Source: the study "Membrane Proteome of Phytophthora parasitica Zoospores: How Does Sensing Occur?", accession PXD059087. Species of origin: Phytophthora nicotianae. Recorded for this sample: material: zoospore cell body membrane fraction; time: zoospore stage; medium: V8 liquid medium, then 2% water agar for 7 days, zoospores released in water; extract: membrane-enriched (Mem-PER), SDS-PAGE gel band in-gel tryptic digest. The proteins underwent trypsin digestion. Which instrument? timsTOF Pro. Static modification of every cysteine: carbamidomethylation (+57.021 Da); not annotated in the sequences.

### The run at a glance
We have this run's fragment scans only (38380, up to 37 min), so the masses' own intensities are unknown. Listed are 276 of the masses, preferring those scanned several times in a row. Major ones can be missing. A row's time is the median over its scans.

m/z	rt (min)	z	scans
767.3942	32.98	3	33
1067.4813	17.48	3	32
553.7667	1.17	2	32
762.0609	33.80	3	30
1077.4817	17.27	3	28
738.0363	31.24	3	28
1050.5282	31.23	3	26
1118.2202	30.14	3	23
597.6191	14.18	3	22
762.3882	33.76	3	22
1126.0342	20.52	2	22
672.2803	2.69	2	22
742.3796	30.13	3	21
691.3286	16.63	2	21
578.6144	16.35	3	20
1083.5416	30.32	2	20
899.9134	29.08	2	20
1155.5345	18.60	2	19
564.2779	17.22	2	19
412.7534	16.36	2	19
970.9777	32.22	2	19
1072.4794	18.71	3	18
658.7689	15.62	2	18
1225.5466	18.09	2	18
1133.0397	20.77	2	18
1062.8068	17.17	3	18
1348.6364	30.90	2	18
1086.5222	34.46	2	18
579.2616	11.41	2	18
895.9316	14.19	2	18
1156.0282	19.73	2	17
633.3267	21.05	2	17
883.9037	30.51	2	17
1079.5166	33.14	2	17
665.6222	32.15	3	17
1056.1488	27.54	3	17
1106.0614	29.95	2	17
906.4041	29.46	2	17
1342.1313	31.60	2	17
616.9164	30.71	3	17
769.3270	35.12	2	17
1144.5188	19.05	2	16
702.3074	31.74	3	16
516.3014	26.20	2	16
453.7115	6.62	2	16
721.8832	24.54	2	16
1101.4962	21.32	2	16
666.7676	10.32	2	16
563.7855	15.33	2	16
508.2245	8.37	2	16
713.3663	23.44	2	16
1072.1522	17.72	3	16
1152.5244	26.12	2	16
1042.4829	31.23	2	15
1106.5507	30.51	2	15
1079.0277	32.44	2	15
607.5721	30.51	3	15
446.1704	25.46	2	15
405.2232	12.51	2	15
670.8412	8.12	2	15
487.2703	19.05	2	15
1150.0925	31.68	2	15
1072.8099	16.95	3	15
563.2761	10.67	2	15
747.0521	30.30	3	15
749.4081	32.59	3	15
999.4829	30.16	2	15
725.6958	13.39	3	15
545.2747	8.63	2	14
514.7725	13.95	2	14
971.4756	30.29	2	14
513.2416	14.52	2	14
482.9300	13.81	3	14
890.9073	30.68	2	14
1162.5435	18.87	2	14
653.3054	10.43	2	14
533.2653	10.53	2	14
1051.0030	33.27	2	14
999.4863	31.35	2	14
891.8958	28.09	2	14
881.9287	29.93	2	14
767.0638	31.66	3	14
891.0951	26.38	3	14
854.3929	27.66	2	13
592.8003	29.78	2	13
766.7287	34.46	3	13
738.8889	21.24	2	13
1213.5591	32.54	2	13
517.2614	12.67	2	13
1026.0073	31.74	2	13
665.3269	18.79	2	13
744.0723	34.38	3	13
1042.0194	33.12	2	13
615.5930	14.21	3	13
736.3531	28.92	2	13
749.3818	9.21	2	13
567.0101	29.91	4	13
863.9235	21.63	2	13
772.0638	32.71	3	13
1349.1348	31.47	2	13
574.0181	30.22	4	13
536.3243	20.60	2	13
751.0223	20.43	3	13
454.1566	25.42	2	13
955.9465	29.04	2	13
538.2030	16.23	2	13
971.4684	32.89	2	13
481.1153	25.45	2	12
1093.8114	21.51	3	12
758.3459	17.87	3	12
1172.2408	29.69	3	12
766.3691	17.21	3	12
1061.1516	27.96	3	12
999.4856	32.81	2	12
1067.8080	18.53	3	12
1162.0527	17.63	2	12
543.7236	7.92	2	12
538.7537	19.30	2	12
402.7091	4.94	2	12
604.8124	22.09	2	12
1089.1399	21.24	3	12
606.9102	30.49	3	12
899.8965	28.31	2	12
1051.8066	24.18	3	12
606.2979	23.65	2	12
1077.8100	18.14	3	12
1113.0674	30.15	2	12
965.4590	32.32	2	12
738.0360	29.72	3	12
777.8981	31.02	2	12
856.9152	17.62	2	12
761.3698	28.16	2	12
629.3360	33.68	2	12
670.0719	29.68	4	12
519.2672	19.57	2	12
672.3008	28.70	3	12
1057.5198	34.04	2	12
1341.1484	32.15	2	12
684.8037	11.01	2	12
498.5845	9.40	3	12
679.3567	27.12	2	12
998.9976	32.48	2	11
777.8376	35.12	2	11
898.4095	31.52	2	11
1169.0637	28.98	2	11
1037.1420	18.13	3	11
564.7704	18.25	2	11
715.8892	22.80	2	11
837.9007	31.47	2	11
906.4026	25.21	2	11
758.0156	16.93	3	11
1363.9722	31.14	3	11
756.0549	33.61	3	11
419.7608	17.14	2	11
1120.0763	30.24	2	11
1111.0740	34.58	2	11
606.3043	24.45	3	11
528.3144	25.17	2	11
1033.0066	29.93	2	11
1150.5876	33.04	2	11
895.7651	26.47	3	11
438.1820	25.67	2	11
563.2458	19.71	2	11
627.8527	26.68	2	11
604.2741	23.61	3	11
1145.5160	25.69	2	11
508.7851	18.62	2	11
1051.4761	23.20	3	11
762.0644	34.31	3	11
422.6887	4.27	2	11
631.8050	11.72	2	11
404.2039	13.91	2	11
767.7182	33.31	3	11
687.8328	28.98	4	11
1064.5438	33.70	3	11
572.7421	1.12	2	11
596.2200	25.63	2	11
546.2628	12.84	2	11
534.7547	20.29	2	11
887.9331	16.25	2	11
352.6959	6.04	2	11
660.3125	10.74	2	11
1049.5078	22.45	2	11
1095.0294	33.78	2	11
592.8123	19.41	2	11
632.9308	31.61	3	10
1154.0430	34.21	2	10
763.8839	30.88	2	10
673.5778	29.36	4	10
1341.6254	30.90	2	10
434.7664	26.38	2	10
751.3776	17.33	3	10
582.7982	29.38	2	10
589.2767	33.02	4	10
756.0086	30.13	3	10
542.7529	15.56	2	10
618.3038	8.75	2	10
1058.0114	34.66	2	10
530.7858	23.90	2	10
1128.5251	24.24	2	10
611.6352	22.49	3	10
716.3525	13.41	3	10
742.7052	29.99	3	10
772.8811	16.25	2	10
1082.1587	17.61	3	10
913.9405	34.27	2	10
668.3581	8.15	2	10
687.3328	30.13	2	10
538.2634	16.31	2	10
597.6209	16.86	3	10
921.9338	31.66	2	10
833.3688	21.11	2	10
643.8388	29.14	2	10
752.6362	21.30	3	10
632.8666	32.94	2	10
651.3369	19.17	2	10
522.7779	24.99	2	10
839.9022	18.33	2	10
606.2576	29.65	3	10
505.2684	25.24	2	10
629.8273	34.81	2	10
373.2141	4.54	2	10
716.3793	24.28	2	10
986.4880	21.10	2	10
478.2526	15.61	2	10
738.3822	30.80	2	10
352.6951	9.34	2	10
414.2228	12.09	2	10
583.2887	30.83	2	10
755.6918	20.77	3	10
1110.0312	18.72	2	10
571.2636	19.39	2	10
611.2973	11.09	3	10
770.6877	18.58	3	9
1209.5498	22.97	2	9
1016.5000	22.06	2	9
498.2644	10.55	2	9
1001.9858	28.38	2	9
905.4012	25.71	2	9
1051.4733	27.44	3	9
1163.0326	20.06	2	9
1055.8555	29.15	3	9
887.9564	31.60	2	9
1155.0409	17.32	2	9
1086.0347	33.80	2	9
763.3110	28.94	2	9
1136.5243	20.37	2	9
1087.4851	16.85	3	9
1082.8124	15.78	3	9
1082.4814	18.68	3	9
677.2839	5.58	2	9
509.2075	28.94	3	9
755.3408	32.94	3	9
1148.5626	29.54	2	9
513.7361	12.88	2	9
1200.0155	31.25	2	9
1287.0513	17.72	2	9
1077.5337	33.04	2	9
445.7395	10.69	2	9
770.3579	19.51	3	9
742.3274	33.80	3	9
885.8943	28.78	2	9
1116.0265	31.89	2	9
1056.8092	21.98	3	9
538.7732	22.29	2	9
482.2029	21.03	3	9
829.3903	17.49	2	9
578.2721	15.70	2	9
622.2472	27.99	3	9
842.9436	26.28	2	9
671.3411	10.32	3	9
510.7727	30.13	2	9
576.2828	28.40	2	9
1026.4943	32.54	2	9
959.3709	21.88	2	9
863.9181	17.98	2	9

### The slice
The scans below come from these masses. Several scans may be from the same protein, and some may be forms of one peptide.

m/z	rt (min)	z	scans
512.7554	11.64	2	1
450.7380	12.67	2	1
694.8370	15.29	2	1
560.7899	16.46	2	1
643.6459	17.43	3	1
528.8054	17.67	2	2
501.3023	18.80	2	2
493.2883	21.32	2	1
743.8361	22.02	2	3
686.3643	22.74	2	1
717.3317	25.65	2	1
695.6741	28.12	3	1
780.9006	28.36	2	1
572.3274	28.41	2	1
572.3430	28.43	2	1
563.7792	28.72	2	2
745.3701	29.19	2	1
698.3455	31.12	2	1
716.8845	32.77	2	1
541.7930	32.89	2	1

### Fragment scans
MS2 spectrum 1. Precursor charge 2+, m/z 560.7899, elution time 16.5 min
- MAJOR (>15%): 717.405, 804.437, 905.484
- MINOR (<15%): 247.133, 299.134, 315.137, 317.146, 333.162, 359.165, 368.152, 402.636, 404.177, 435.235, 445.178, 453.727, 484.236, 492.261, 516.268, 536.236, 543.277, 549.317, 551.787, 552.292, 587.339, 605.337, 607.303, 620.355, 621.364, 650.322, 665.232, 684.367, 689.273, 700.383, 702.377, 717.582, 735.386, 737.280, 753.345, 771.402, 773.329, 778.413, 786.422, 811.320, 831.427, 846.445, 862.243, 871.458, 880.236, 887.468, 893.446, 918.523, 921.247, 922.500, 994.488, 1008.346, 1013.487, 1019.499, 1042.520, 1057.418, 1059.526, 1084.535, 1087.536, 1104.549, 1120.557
Identified fragments:
549.317,y_4
620.355,y_5 +A
717.405,y_6 +P
804.437,y_7 +S
905.484,y_8 +T
317.146,b_3 +TNT
404.177,b_4 +S
700.383,y_6-NH3
786.422,y_7-H2O
887.468,y_8-H2O
299.134,b_3-H2O
551.787,precursor-H2O 2+
Best match: TNTSPALFNR - 0.95
Source protein: Dynein heavy chain, cytoplasmic (L917_18307, W2K9T5)

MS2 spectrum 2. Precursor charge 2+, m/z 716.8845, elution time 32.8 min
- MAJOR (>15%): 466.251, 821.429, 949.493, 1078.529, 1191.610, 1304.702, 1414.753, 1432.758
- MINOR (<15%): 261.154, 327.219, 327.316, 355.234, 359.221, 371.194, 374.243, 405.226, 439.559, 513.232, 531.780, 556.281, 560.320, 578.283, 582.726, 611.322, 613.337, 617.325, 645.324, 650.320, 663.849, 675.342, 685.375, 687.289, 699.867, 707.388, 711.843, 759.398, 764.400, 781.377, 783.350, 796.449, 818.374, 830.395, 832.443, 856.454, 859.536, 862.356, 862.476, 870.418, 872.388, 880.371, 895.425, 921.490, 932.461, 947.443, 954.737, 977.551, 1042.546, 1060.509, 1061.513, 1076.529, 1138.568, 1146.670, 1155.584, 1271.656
Identified fragments:
261.154,y_3 +GGK
374.243,y_4 +L
560.320,y_5 +W
707.388,y_6 +F
764.400,y_7 +G
821.429,y_8 +G
949.493,y_9 +Q
1078.529,y_10 +E
1191.610,y_11 +I
1304.702,y_12 +L
355.234,b_3 +QLI
932.461,y_9-NH3
1060.509,y_10-H2O
1061.513,y_10-NH3
1155.584,b_10-NH3
1432.758,precursor
371.194,internal-IEQ
Best match: QLIEQGGFWLGGK - 0.99
Source protein: Dynein heavy chain, cytoplasmic (L917_18307, W2K9T5)

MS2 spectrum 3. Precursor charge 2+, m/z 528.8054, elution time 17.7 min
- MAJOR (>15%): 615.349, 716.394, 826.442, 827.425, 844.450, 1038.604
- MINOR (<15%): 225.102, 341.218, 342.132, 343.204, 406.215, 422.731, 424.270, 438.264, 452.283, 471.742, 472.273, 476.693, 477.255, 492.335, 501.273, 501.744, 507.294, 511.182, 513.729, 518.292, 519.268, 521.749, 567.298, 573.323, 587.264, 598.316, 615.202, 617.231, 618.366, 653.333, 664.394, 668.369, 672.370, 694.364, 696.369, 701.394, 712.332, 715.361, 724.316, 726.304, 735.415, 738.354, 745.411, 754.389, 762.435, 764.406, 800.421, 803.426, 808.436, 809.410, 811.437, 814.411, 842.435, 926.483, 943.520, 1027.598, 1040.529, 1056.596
Identified fragments:
518.292,y_4
615.349,y_5 +P
716.394,y_6 +T
844.450,y_7 +Q
422.731,y_7 2+
943.520,y_8 +V
341.218,b_3 +LVQ
501.273,y_4-NH3
598.316,y_5-NH3
826.442,y_7-H2O
827.425,y_7-NH3
926.483,y_8-NH3
Best match: LVQTPLTER - 0.99
Source protein: Dynein heavy chain, cytoplasmic (L917_18307, W2K9T5)

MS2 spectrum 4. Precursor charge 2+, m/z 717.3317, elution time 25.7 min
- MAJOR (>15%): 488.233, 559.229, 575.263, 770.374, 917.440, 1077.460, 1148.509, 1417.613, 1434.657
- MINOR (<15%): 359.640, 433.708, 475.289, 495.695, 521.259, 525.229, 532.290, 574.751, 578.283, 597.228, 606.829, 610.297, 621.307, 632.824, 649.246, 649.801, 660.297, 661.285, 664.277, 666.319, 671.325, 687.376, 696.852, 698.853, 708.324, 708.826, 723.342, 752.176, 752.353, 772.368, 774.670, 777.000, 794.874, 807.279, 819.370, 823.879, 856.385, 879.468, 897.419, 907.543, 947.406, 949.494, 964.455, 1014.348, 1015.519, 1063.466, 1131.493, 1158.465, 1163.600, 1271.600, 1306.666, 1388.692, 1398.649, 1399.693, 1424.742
Identified fragments:
488.233,y_4
770.374,y_7 +GPQ
917.440,y_8 +F
1077.460,y_9 +C
1148.509,y_10 +A
574.751,y_10 2+
752.353,y_7-H2O
1131.493,y_10-NH3
708.324,precursor-H2O 2+
708.826,precursor-NH3 2+
Best match: WVACFGPQPDEK - 0.90
Source protein: Dynein heavy chain, cytoplasmic (L917_18307, W2K9T5)

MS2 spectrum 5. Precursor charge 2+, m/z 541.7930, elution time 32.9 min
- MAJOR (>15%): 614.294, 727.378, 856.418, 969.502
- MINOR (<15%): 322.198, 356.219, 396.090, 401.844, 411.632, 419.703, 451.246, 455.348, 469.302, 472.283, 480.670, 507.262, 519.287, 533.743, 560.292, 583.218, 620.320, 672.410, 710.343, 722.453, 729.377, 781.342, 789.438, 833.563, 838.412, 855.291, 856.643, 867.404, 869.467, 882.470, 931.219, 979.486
Identified fragments:
614.294,y_4
727.378,y_5 +L
856.418,y_6 +E
969.502,y_7 +L
356.219,b_3 +LLE
469.302,b_4 +L
710.343,y_5-NH3
838.412,y_6-H2O
419.703,y_6-H2O 2+
Best match: LLELYEFR - 0.85 / none of these - 0.15
Source protein: Dynein heavy chain, cytoplasmic (L917_18307, W2K9T5)

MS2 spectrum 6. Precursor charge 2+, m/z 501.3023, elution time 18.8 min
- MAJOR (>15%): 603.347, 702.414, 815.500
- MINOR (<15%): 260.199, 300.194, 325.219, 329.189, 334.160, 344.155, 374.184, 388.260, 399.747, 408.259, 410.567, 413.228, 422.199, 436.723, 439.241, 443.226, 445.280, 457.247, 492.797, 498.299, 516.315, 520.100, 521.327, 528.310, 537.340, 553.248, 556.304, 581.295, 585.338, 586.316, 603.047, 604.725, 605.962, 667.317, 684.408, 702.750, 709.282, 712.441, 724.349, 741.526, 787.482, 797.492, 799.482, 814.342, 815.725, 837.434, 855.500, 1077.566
Identified fragments:
260.199,y_2 +LK
388.260,y_3 +Q
445.280,y_4 +G
516.315,y_5 +A
603.347,y_6 +S
702.414,y_7 +V
815.500,y_8 +L
408.259,y_8 2+
300.194,b_3 +SVL
855.500,b_9
585.338,y_6-H2O
586.316,y_6-NH3
684.408,y_7-H2O
797.492,y_8-H2O
399.747,y_8-NH3 2+
492.797,precursor-NH3 2+
Best match: SVLVSAGQLK - 0.99
Source protein: Dynein heavy chain, cytoplasmic (L917_18307, W2K9T5)

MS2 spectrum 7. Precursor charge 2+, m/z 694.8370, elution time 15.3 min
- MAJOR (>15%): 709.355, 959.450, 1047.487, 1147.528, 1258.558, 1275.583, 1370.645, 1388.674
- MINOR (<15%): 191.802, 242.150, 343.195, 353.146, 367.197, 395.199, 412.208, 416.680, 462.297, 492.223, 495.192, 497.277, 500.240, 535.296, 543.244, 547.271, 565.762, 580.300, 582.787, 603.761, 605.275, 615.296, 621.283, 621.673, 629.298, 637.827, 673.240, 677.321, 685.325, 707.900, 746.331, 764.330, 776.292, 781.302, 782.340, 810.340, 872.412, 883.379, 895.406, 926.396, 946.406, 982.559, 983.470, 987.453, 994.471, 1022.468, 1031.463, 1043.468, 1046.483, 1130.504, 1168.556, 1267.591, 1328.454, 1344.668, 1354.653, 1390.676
Identified fragments:
367.197,y_3 +YGK
580.300,y_5 +NV
709.355,y_6 +E
872.412,y_7 +Y
959.450,y_8 +S
1046.483,y_9 +S
1147.528,y_10 +T
1275.583,y_11 +Q
242.150,b_2 +IQ
343.195,b_3 +T
1022.468,b_9
1130.504,y_10-NH3
565.762,y_10-NH3 2+
1258.558,y_11-NH3
629.298,y_11-H2O 2+
500.240,b_5-NH3
1388.674,precursor
Best match: IQTSSYENVYGK - 0.99
Source protein: Dynein heavy chain, cytoplasmic (L917_18307, W2K9T5)

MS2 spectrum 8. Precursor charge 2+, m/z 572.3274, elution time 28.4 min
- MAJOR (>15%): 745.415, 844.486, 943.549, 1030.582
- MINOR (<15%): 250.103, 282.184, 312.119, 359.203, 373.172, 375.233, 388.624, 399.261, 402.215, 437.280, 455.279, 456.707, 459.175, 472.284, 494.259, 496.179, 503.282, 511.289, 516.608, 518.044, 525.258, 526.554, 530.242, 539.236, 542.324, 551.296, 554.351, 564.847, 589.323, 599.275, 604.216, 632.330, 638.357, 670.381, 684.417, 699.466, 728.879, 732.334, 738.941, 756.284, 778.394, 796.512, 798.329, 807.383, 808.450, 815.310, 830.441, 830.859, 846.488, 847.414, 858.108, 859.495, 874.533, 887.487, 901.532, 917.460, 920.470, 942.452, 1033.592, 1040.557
Identified fragments:
375.233,y_3 +LDK
503.282,y_4 +Q
632.330,y_5 +E
745.415,y_6 +I
844.486,y_7 +V
943.549,y_8 +V
472.284,y_8 2+
1030.582,y_9 +S
399.261,b_4
282.184,b_3-H2O
Best match: LSVVIEQLDK - 0.90
Source protein: Dynein heavy chain, cytoplasmic (L917_18307, W2K9T5)

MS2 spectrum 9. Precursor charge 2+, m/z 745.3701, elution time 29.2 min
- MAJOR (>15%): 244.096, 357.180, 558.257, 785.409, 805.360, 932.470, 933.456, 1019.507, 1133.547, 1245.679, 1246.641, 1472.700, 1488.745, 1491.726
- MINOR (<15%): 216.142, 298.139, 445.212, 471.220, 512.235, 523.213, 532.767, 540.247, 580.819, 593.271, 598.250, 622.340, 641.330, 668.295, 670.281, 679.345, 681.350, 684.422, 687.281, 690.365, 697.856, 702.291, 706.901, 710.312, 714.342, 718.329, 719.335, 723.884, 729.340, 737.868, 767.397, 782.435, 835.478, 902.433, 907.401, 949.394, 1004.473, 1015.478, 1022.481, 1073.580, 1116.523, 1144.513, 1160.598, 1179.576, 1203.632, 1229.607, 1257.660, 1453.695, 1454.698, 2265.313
Identified fragments:
622.340,y_6
785.409,y_7 +Y
932.470,y_8 +F
1019.507,y_9 +S
1133.547,y_10 +N
1246.641,y_11 +I
244.096,b_2 +DQ
357.180,b_3 +I
471.220,b_4 +N
558.257,b_5 +S
767.397,y_7-H2O
1116.523,y_10-NH3
1229.607,y_11-NH3
679.345,y_12-NH3 2+
540.247,b_5-H2O
Best match: DQINSFYSTISSK - 0.99
Source protein: Dynein heavy chain, cytoplasmic (L917_18307, W2K9T5)

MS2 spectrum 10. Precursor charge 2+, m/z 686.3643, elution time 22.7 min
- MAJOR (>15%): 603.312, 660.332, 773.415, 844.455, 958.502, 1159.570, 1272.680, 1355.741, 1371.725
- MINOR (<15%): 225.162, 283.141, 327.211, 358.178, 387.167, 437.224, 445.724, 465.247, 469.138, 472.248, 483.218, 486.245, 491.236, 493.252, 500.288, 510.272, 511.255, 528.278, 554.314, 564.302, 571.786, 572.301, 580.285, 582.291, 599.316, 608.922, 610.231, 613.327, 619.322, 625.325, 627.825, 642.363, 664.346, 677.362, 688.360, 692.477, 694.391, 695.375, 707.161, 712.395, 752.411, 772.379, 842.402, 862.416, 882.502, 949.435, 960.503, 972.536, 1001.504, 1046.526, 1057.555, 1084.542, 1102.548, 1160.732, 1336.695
Identified fragments:
603.312,y_5
660.332,y_6 +G
773.415,y_7 +I
844.455,y_8 +A
958.502,y_9 +N
1102.548,y_11 +GS
1159.570,y_12 +G
580.285,y_12 2+
528.278,b_6
599.316,b_7 +A
712.395,b_8 +I
882.502,b_10 +GL
358.178,y_3-NH3
1084.542,y_11-H2O
627.825,y_13-H2O 2+
510.272,b_6-H2O
511.255,b_6-NH3
582.291,b_7-NH3
694.391,b_8-H2O
695.375,b_8-NH3
677.362,precursor-H2O 2+
1371.725,precursor
Best match: VLGGSNAIGLDEAR - 0.99
Source protein: Dynein heavy chain, cytoplasmic (L917_18307, W2K9T5)

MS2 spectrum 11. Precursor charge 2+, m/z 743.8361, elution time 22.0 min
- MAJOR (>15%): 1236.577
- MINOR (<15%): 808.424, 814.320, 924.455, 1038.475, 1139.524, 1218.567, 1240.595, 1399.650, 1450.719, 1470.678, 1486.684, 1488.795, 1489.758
Identified fragments:
808.424,y_7
1038.475,y_9 +DD
1139.524,y_10 +T
1236.577,y_11 +P
1399.650,y_12 +Y
1218.567,y_11-H2O
Best match: SYPTDDNAEAYLK - 0.90
Source protein: Dynein heavy chain, cytoplasmic (L917_18307, W2K9T5)

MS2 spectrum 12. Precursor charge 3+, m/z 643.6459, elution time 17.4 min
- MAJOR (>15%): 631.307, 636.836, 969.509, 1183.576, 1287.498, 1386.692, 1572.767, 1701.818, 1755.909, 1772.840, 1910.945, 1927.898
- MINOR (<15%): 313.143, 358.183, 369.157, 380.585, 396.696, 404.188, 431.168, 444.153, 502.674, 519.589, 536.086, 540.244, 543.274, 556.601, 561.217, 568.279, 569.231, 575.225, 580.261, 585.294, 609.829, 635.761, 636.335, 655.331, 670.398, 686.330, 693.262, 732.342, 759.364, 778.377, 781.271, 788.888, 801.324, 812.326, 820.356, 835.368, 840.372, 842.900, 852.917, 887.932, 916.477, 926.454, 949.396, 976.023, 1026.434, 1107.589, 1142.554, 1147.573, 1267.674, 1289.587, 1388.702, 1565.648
Identified fragments:
631.307,y_6
759.364,y_7 +Q
969.509,y_9 +PL
636.335,y_12 2+ +SSK
1386.692,y_13 +D
1572.767,y_14 +W
1701.818,y_15 +E
1772.840,y_16 +A
778.377,y_14-NH3 2+
842.900,y_15-NH3 2+
636.836,y_12 2+ isotope
Best match: GVAEWDSSKPLQGDQSPK - 0.70 / none of these - 0.30
Source protein: Dynein heavy chain, cytoplasmic (L917_18307, W2K9T5), if the peptide is right

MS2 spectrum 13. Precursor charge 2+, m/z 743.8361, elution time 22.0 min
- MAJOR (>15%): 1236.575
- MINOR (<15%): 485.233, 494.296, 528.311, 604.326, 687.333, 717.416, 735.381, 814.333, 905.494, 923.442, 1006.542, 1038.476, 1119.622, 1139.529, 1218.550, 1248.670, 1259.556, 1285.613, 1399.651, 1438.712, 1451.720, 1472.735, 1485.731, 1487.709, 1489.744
Same precursor as scan 11 and at about the same time. The peaks in common include that scan's y_9, y_10, y_11 and y_12.
Identified fragments:
494.296,y_4
923.442,y_8
1038.476,y_9 +D
1139.529,y_10 +T
1236.575,y_11 +P
1399.651,y_12 +Y
1218.550,y_11-H2O
Best match: SYPTDDNAEAYLK - 0.99
Source protein: Dynein heavy chain, cytoplasmic (L917_18307, W2K9T5)

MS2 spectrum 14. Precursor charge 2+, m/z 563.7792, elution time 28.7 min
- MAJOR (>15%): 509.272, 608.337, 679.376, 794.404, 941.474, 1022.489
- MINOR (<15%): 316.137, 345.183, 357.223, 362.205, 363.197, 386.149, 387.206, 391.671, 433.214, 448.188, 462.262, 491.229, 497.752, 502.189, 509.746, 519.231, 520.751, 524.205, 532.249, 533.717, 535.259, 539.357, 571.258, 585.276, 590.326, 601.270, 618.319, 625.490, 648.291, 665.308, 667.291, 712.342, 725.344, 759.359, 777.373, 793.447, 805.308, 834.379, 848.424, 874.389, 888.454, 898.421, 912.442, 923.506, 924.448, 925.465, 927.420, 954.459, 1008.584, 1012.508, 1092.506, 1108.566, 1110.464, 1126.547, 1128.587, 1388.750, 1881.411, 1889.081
Identified fragments:
362.205,y_3 +NTK
509.272,y_4 +F
608.337,y_5 +V
679.376,y_6 +A
794.404,y_7 +D
941.474,y_8 +F
1012.508,y_9 +A
448.188,b_4
590.326,y_5-H2O
777.373,y_7-NH3
924.448,y_8-NH3
497.752,y_9-H2O 2+
502.189,b_5-NH3
1126.547,precursor
Best match: NAFDAVFNTK - 0.99
Source protein: Dynein heavy chain, cytoplasmic (L917_18307, W2K9T5)

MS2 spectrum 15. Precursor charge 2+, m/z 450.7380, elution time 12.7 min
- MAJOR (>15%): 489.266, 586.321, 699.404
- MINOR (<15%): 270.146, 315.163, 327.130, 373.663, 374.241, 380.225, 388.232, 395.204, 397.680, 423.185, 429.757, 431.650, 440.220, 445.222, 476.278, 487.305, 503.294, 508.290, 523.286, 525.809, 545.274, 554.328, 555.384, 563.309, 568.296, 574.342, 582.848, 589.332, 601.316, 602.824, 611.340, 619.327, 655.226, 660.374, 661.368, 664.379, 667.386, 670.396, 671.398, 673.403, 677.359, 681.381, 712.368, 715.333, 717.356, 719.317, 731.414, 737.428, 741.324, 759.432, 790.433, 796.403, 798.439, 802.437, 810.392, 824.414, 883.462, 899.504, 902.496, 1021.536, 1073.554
Identified fragments:
374.241,y_3 +NLK
489.266,y_4 +D
586.321,y_5 +P
699.404,y_6 +L
315.163,b_3 +SNL
327.130,internal-PDN
Best match: SNLPDNLK - 0.30 / none of these - 0.70
Source protein: Dynein heavy chain, cytoplasmic (L917_18307, W2K9T5), if the peptide is right

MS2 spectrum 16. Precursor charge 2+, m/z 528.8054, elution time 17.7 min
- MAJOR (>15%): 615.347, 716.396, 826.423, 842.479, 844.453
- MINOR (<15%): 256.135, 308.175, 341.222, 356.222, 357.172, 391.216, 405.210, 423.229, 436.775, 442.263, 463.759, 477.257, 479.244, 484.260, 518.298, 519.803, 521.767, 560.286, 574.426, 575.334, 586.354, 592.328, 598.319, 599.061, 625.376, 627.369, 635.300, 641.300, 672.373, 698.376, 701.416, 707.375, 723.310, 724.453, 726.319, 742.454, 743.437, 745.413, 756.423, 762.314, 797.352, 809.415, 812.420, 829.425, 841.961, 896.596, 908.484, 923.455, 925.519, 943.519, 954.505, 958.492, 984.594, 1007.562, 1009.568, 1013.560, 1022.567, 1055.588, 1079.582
The same precursor as scan 3 and at about the same time. Shared peaks include that scan's b_3, y_4, y_5, y_6, y_7 and y_8.
Identified fragments:
405.210,y_3 +TER
518.298,y_4 +L
615.347,y_5 +P
308.175,y_5 2+
716.396,y_6 +T
844.453,y_7 +Q
943.519,y_8 +V
341.222,b_3 +LVQ
442.263,b_4 +T
598.319,y_5-NH3
698.376,y_6-H2O
925.519,y_8-H2O
463.759,y_8-NH3 2+
519.803,precursor-H2O 2+
Best match: LVQTPLTER - 0.99
Source protein: Dynein heavy chain, cytoplasmic (L917_18307, W2K9T5)

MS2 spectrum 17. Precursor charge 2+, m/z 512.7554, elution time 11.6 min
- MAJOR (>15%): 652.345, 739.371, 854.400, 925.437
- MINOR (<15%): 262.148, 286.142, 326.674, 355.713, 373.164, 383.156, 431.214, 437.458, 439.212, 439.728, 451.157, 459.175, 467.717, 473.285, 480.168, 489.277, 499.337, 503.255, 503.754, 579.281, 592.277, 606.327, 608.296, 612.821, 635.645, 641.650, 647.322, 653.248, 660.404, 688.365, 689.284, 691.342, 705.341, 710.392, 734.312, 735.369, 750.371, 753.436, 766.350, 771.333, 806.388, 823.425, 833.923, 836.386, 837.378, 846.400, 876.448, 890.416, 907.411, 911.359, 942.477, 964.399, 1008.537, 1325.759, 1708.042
Identified fragments:
262.148,y_2 +SR
489.277,y_4 +NL
652.345,y_5 +Y
326.674,y_5 2+
739.371,y_6 +S
854.400,y_7 +D
925.437,y_8 +A
286.142,b_3 +VAD
836.386,y_7-H2O
837.378,y_7-NH3
503.754,precursor-H2O 2+
Best match: VADSYNLSR - 0.99
Source protein: Dynein heavy chain, cytoplasmic (L917_18307, W2K9T5)

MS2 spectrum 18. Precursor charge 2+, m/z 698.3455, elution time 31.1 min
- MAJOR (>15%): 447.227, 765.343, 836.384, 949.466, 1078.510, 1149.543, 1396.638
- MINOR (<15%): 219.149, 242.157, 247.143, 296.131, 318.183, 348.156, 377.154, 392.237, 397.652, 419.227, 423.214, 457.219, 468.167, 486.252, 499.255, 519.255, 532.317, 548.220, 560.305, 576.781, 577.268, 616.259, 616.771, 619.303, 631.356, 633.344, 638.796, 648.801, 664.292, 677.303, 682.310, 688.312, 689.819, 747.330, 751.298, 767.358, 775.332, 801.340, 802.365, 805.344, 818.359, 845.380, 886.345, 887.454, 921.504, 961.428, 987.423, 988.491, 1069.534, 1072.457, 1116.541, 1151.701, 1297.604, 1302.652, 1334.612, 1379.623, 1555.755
Identified fragments:
577.268,y_4
664.292,y_5 +S
765.343,y_6 +T
836.384,y_7 +A
949.466,y_8 +L
1078.510,y_9 +E
1149.543,y_10 +A
648.801,y_11 2+ +F
247.143,b_2 +VF
318.183,b_3 +A
447.227,b_4 +E
560.305,b_5 +L
631.356,b_6 +A
747.330,y_6-H2O
818.359,y_7-H2O
1116.541,b_10-H2O
219.149,a_2
419.227,a_4
532.317,a_5
689.819,precursor-NH3 2+
348.156,internal-FAE
Best match: VFAELATSWEDK - 0.99
Source protein: Dynein heavy chain, cytoplasmic (L917_18307, W2K9T5)

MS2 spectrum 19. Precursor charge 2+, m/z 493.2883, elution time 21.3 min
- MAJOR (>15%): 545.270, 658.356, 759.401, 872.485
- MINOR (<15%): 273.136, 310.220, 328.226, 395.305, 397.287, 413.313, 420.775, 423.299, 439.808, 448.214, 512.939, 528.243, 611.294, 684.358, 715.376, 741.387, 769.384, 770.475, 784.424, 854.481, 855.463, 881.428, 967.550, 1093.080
Identified fragments:
448.214,y_4
545.270,y_5 +P
273.136,y_5 2+
658.356,y_6 +L
759.401,y_7 +T
872.485,y_8 +L
328.226,b_3 +LLT
528.243,y_5-NH3
741.387,y_7-H2O
854.481,y_8-H2O
855.463,y_8-NH3
423.299,b_4-H2O
Best match: LLTLPSGER - 0.99
Source protein: Dynein heavy chain, cytoplasmic (L917_18307, W2K9T5)

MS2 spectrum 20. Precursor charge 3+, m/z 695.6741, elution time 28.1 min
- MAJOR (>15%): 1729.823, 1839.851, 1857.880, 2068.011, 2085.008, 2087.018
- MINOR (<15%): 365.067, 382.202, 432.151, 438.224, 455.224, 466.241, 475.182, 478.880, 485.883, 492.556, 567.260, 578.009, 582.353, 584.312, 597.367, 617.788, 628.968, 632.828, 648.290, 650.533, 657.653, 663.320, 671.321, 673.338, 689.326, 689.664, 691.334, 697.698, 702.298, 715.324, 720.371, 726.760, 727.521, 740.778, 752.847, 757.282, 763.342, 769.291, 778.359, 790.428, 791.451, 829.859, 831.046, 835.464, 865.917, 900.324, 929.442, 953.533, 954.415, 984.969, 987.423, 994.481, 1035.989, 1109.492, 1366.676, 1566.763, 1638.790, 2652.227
Identified fragments:
1366.676,y_11
1566.763,y_13 +EA
1729.823,y_14 +Y
1857.880,y_15 +Q
929.442,y_15 2+
648.290,b_5
1839.851,y_15-H2O
984.969,y_16-NH3 2+
689.664,precursor-H2O 3+
2085.008,precursor
Best match: VQQYEAFEHYTSVIQSR - 0.90
Source protein: Dynein heavy chain, cytoplasmic (L917_18307, W2K9T5)

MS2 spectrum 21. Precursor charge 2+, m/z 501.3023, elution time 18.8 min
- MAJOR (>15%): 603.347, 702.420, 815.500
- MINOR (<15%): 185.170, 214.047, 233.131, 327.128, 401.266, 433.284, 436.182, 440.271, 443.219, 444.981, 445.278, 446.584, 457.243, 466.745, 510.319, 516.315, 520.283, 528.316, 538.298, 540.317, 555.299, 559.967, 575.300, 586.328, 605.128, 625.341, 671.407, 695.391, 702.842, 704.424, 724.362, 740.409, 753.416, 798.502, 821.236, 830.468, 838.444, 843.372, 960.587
Same precursor as scan 6 and at about the same time. Recurring here: scan 6's y_4, y_5, y_6, y_7 and y_8.
Identified fragments:
445.278,y_4
516.315,y_5 +A
603.347,y_6 +S
702.420,y_7 +V
815.500,y_8 +L
Best match: SVLVSAGQLK - 0.99
Source protein: Dynein heavy chain, cytoplasmic (L917_18307, W2K9T5)

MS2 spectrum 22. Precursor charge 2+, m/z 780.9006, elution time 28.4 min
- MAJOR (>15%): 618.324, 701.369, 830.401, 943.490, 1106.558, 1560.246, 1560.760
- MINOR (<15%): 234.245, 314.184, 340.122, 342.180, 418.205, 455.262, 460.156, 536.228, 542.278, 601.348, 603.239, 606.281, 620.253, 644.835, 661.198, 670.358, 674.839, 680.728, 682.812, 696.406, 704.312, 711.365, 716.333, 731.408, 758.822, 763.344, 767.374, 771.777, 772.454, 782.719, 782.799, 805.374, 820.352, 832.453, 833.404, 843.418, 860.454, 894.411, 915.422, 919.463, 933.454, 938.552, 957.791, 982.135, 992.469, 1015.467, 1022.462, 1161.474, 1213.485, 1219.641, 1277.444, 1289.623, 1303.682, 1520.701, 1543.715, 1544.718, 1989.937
Identified fragments:
418.205,y_4
701.369,y_7 +PSV
830.401,y_8 +E
943.490,y_9 +L
1106.558,y_10 +Y
1219.641,y_11 +L
342.180,b_3 +NQV
455.262,b_4 +L
618.324,b_5 +Y
731.408,b_6 +L
860.454,b_7 +E
843.418,b_7-NH3
314.184,a_3
832.453,a_7
Best match: NQVLYLEPSVGDAR - 0.90
Source protein: Dynein heavy chain, cytoplasmic (L917_18307, W2K9T5)

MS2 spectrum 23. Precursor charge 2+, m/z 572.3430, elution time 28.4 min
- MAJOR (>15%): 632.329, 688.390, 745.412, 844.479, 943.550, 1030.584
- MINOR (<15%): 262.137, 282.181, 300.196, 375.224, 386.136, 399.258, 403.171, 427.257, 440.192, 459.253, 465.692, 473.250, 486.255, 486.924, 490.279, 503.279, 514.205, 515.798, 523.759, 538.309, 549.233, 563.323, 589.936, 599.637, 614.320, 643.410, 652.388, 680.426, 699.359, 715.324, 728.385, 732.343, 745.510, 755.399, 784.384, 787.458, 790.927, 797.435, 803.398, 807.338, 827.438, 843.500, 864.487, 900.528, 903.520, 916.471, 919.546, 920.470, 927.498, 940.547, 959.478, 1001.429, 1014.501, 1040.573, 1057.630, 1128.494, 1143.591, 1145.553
The same precursor as scan 8 and at about the same time. The peaks in common include that scan's b_4, y_3, y_4, y_5, y_6, y_7, y_8 and y_9.
Identified fragments:
262.137,y_2 +DK
375.224,y_3 +L
503.279,y_4 +Q
632.329,y_5 +E
745.412,y_6 +I
844.479,y_7 +V
943.550,y_8 +V
1030.584,y_9 +S
515.798,y_9 2+
300.196,b_3 +LSV
399.258,b_4 +V
486.255,y_4-NH3
614.320,y_5-H2O
728.385,y_6-NH3
827.438,y_7-NH3
282.181,b_3-H2O
563.323,precursor-H2O 2+
Best match: LSVVIEQLDK - 0.90
Source protein: Dynein heavy chain, cytoplasmic (L917_18307, W2K9T5)

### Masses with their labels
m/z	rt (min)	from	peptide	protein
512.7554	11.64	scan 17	VADSYNLSR	Dynein heavy chain, cytoplasmic (W2K9T5)
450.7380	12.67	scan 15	SNLPDNLK (only a guess)	Dynein heavy chain, cytoplasmic (W2K9T5), if the peptide is right
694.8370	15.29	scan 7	IQTSSYENVYGK	Dynein heavy chain, cytoplasmic (W2K9T5)
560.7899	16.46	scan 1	TNTSPALFNR	Dynein heavy chain, cytoplasmic (W2K9T5)
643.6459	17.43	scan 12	GVAEWDSSKPLQGDQSPK (uncertain)	Dynein heavy chain, cytoplasmic (W2K9T5), if the peptide is right
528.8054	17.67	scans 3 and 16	LVQTPLTER	Dynein heavy chain, cytoplasmic (W2K9T5)
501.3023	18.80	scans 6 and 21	SVLVSAGQLK	Dynein heavy chain, cytoplasmic (W2K9T5)
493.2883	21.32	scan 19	LLTLPSGER	Dynein heavy chain, cytoplasmic (W2K9T5)
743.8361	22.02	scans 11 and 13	SYPTDDNAEAYLK	Dynein heavy chain, cytoplasmic (W2K9T5)
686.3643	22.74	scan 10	VLGGSNAIGLDEAR	Dynein heavy chain, cytoplasmic (W2K9T5)
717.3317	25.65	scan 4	WVACFGPQPDEK	Dynein heavy chain, cytoplasmic (W2K9T5)
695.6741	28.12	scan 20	VQQYEAFEHYTSVIQSR	Dynein heavy chain, cytoplasmic (W2K9T5)
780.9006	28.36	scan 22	NQVLYLEPSVGDAR	Dynein heavy chain, cytoplasmic (W2K9T5)
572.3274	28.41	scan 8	LSVVIEQLDK	Dynein heavy chain, cytoplasmic (W2K9T5)
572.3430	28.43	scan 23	LSVVIEQLDK	Dynein heavy chain, cytoplasmic (W2K9T5)
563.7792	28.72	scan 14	NAFDAVFNTK	Dynein heavy chain, cytoplasmic (W2K9T5)
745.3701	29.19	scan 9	DQINSFYSTISSK	Dynein heavy chain, cytoplasmic (W2K9T5)
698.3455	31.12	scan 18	VFAELATSWEDK	Dynein heavy chain, cytoplasmic (W2K9T5)
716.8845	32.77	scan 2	QLIEQGGFWLGGK	Dynein heavy chain, cytoplasmic (W2K9T5)
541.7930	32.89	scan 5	LLELYEFR	Dynein heavy chain, cytoplasmic (W2K9T5)

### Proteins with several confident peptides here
- Scans 1, 2, 3, 4, 5, 6, 7, 8, 9, 10, 11, 13, 14, 16, 17, 18, 19, 20, 21, 22 and 23: 17 peptides of Dynein heavy chain, cytoplasmic (L917_18307, W2K9T5). These scans cover residues 398-406, 497-504, 517-530, 943-954, 976-989, 1009-1020, 1113-1122, 1159-1171, 1406-1422, 1544-1555, 1752-1764, 1797-1806, 1898-1906, 2122-2131, 2335-2343, 2697-2709 and 3098-3107 of its 4706 residues. Scans 12 and 15 may belong here too.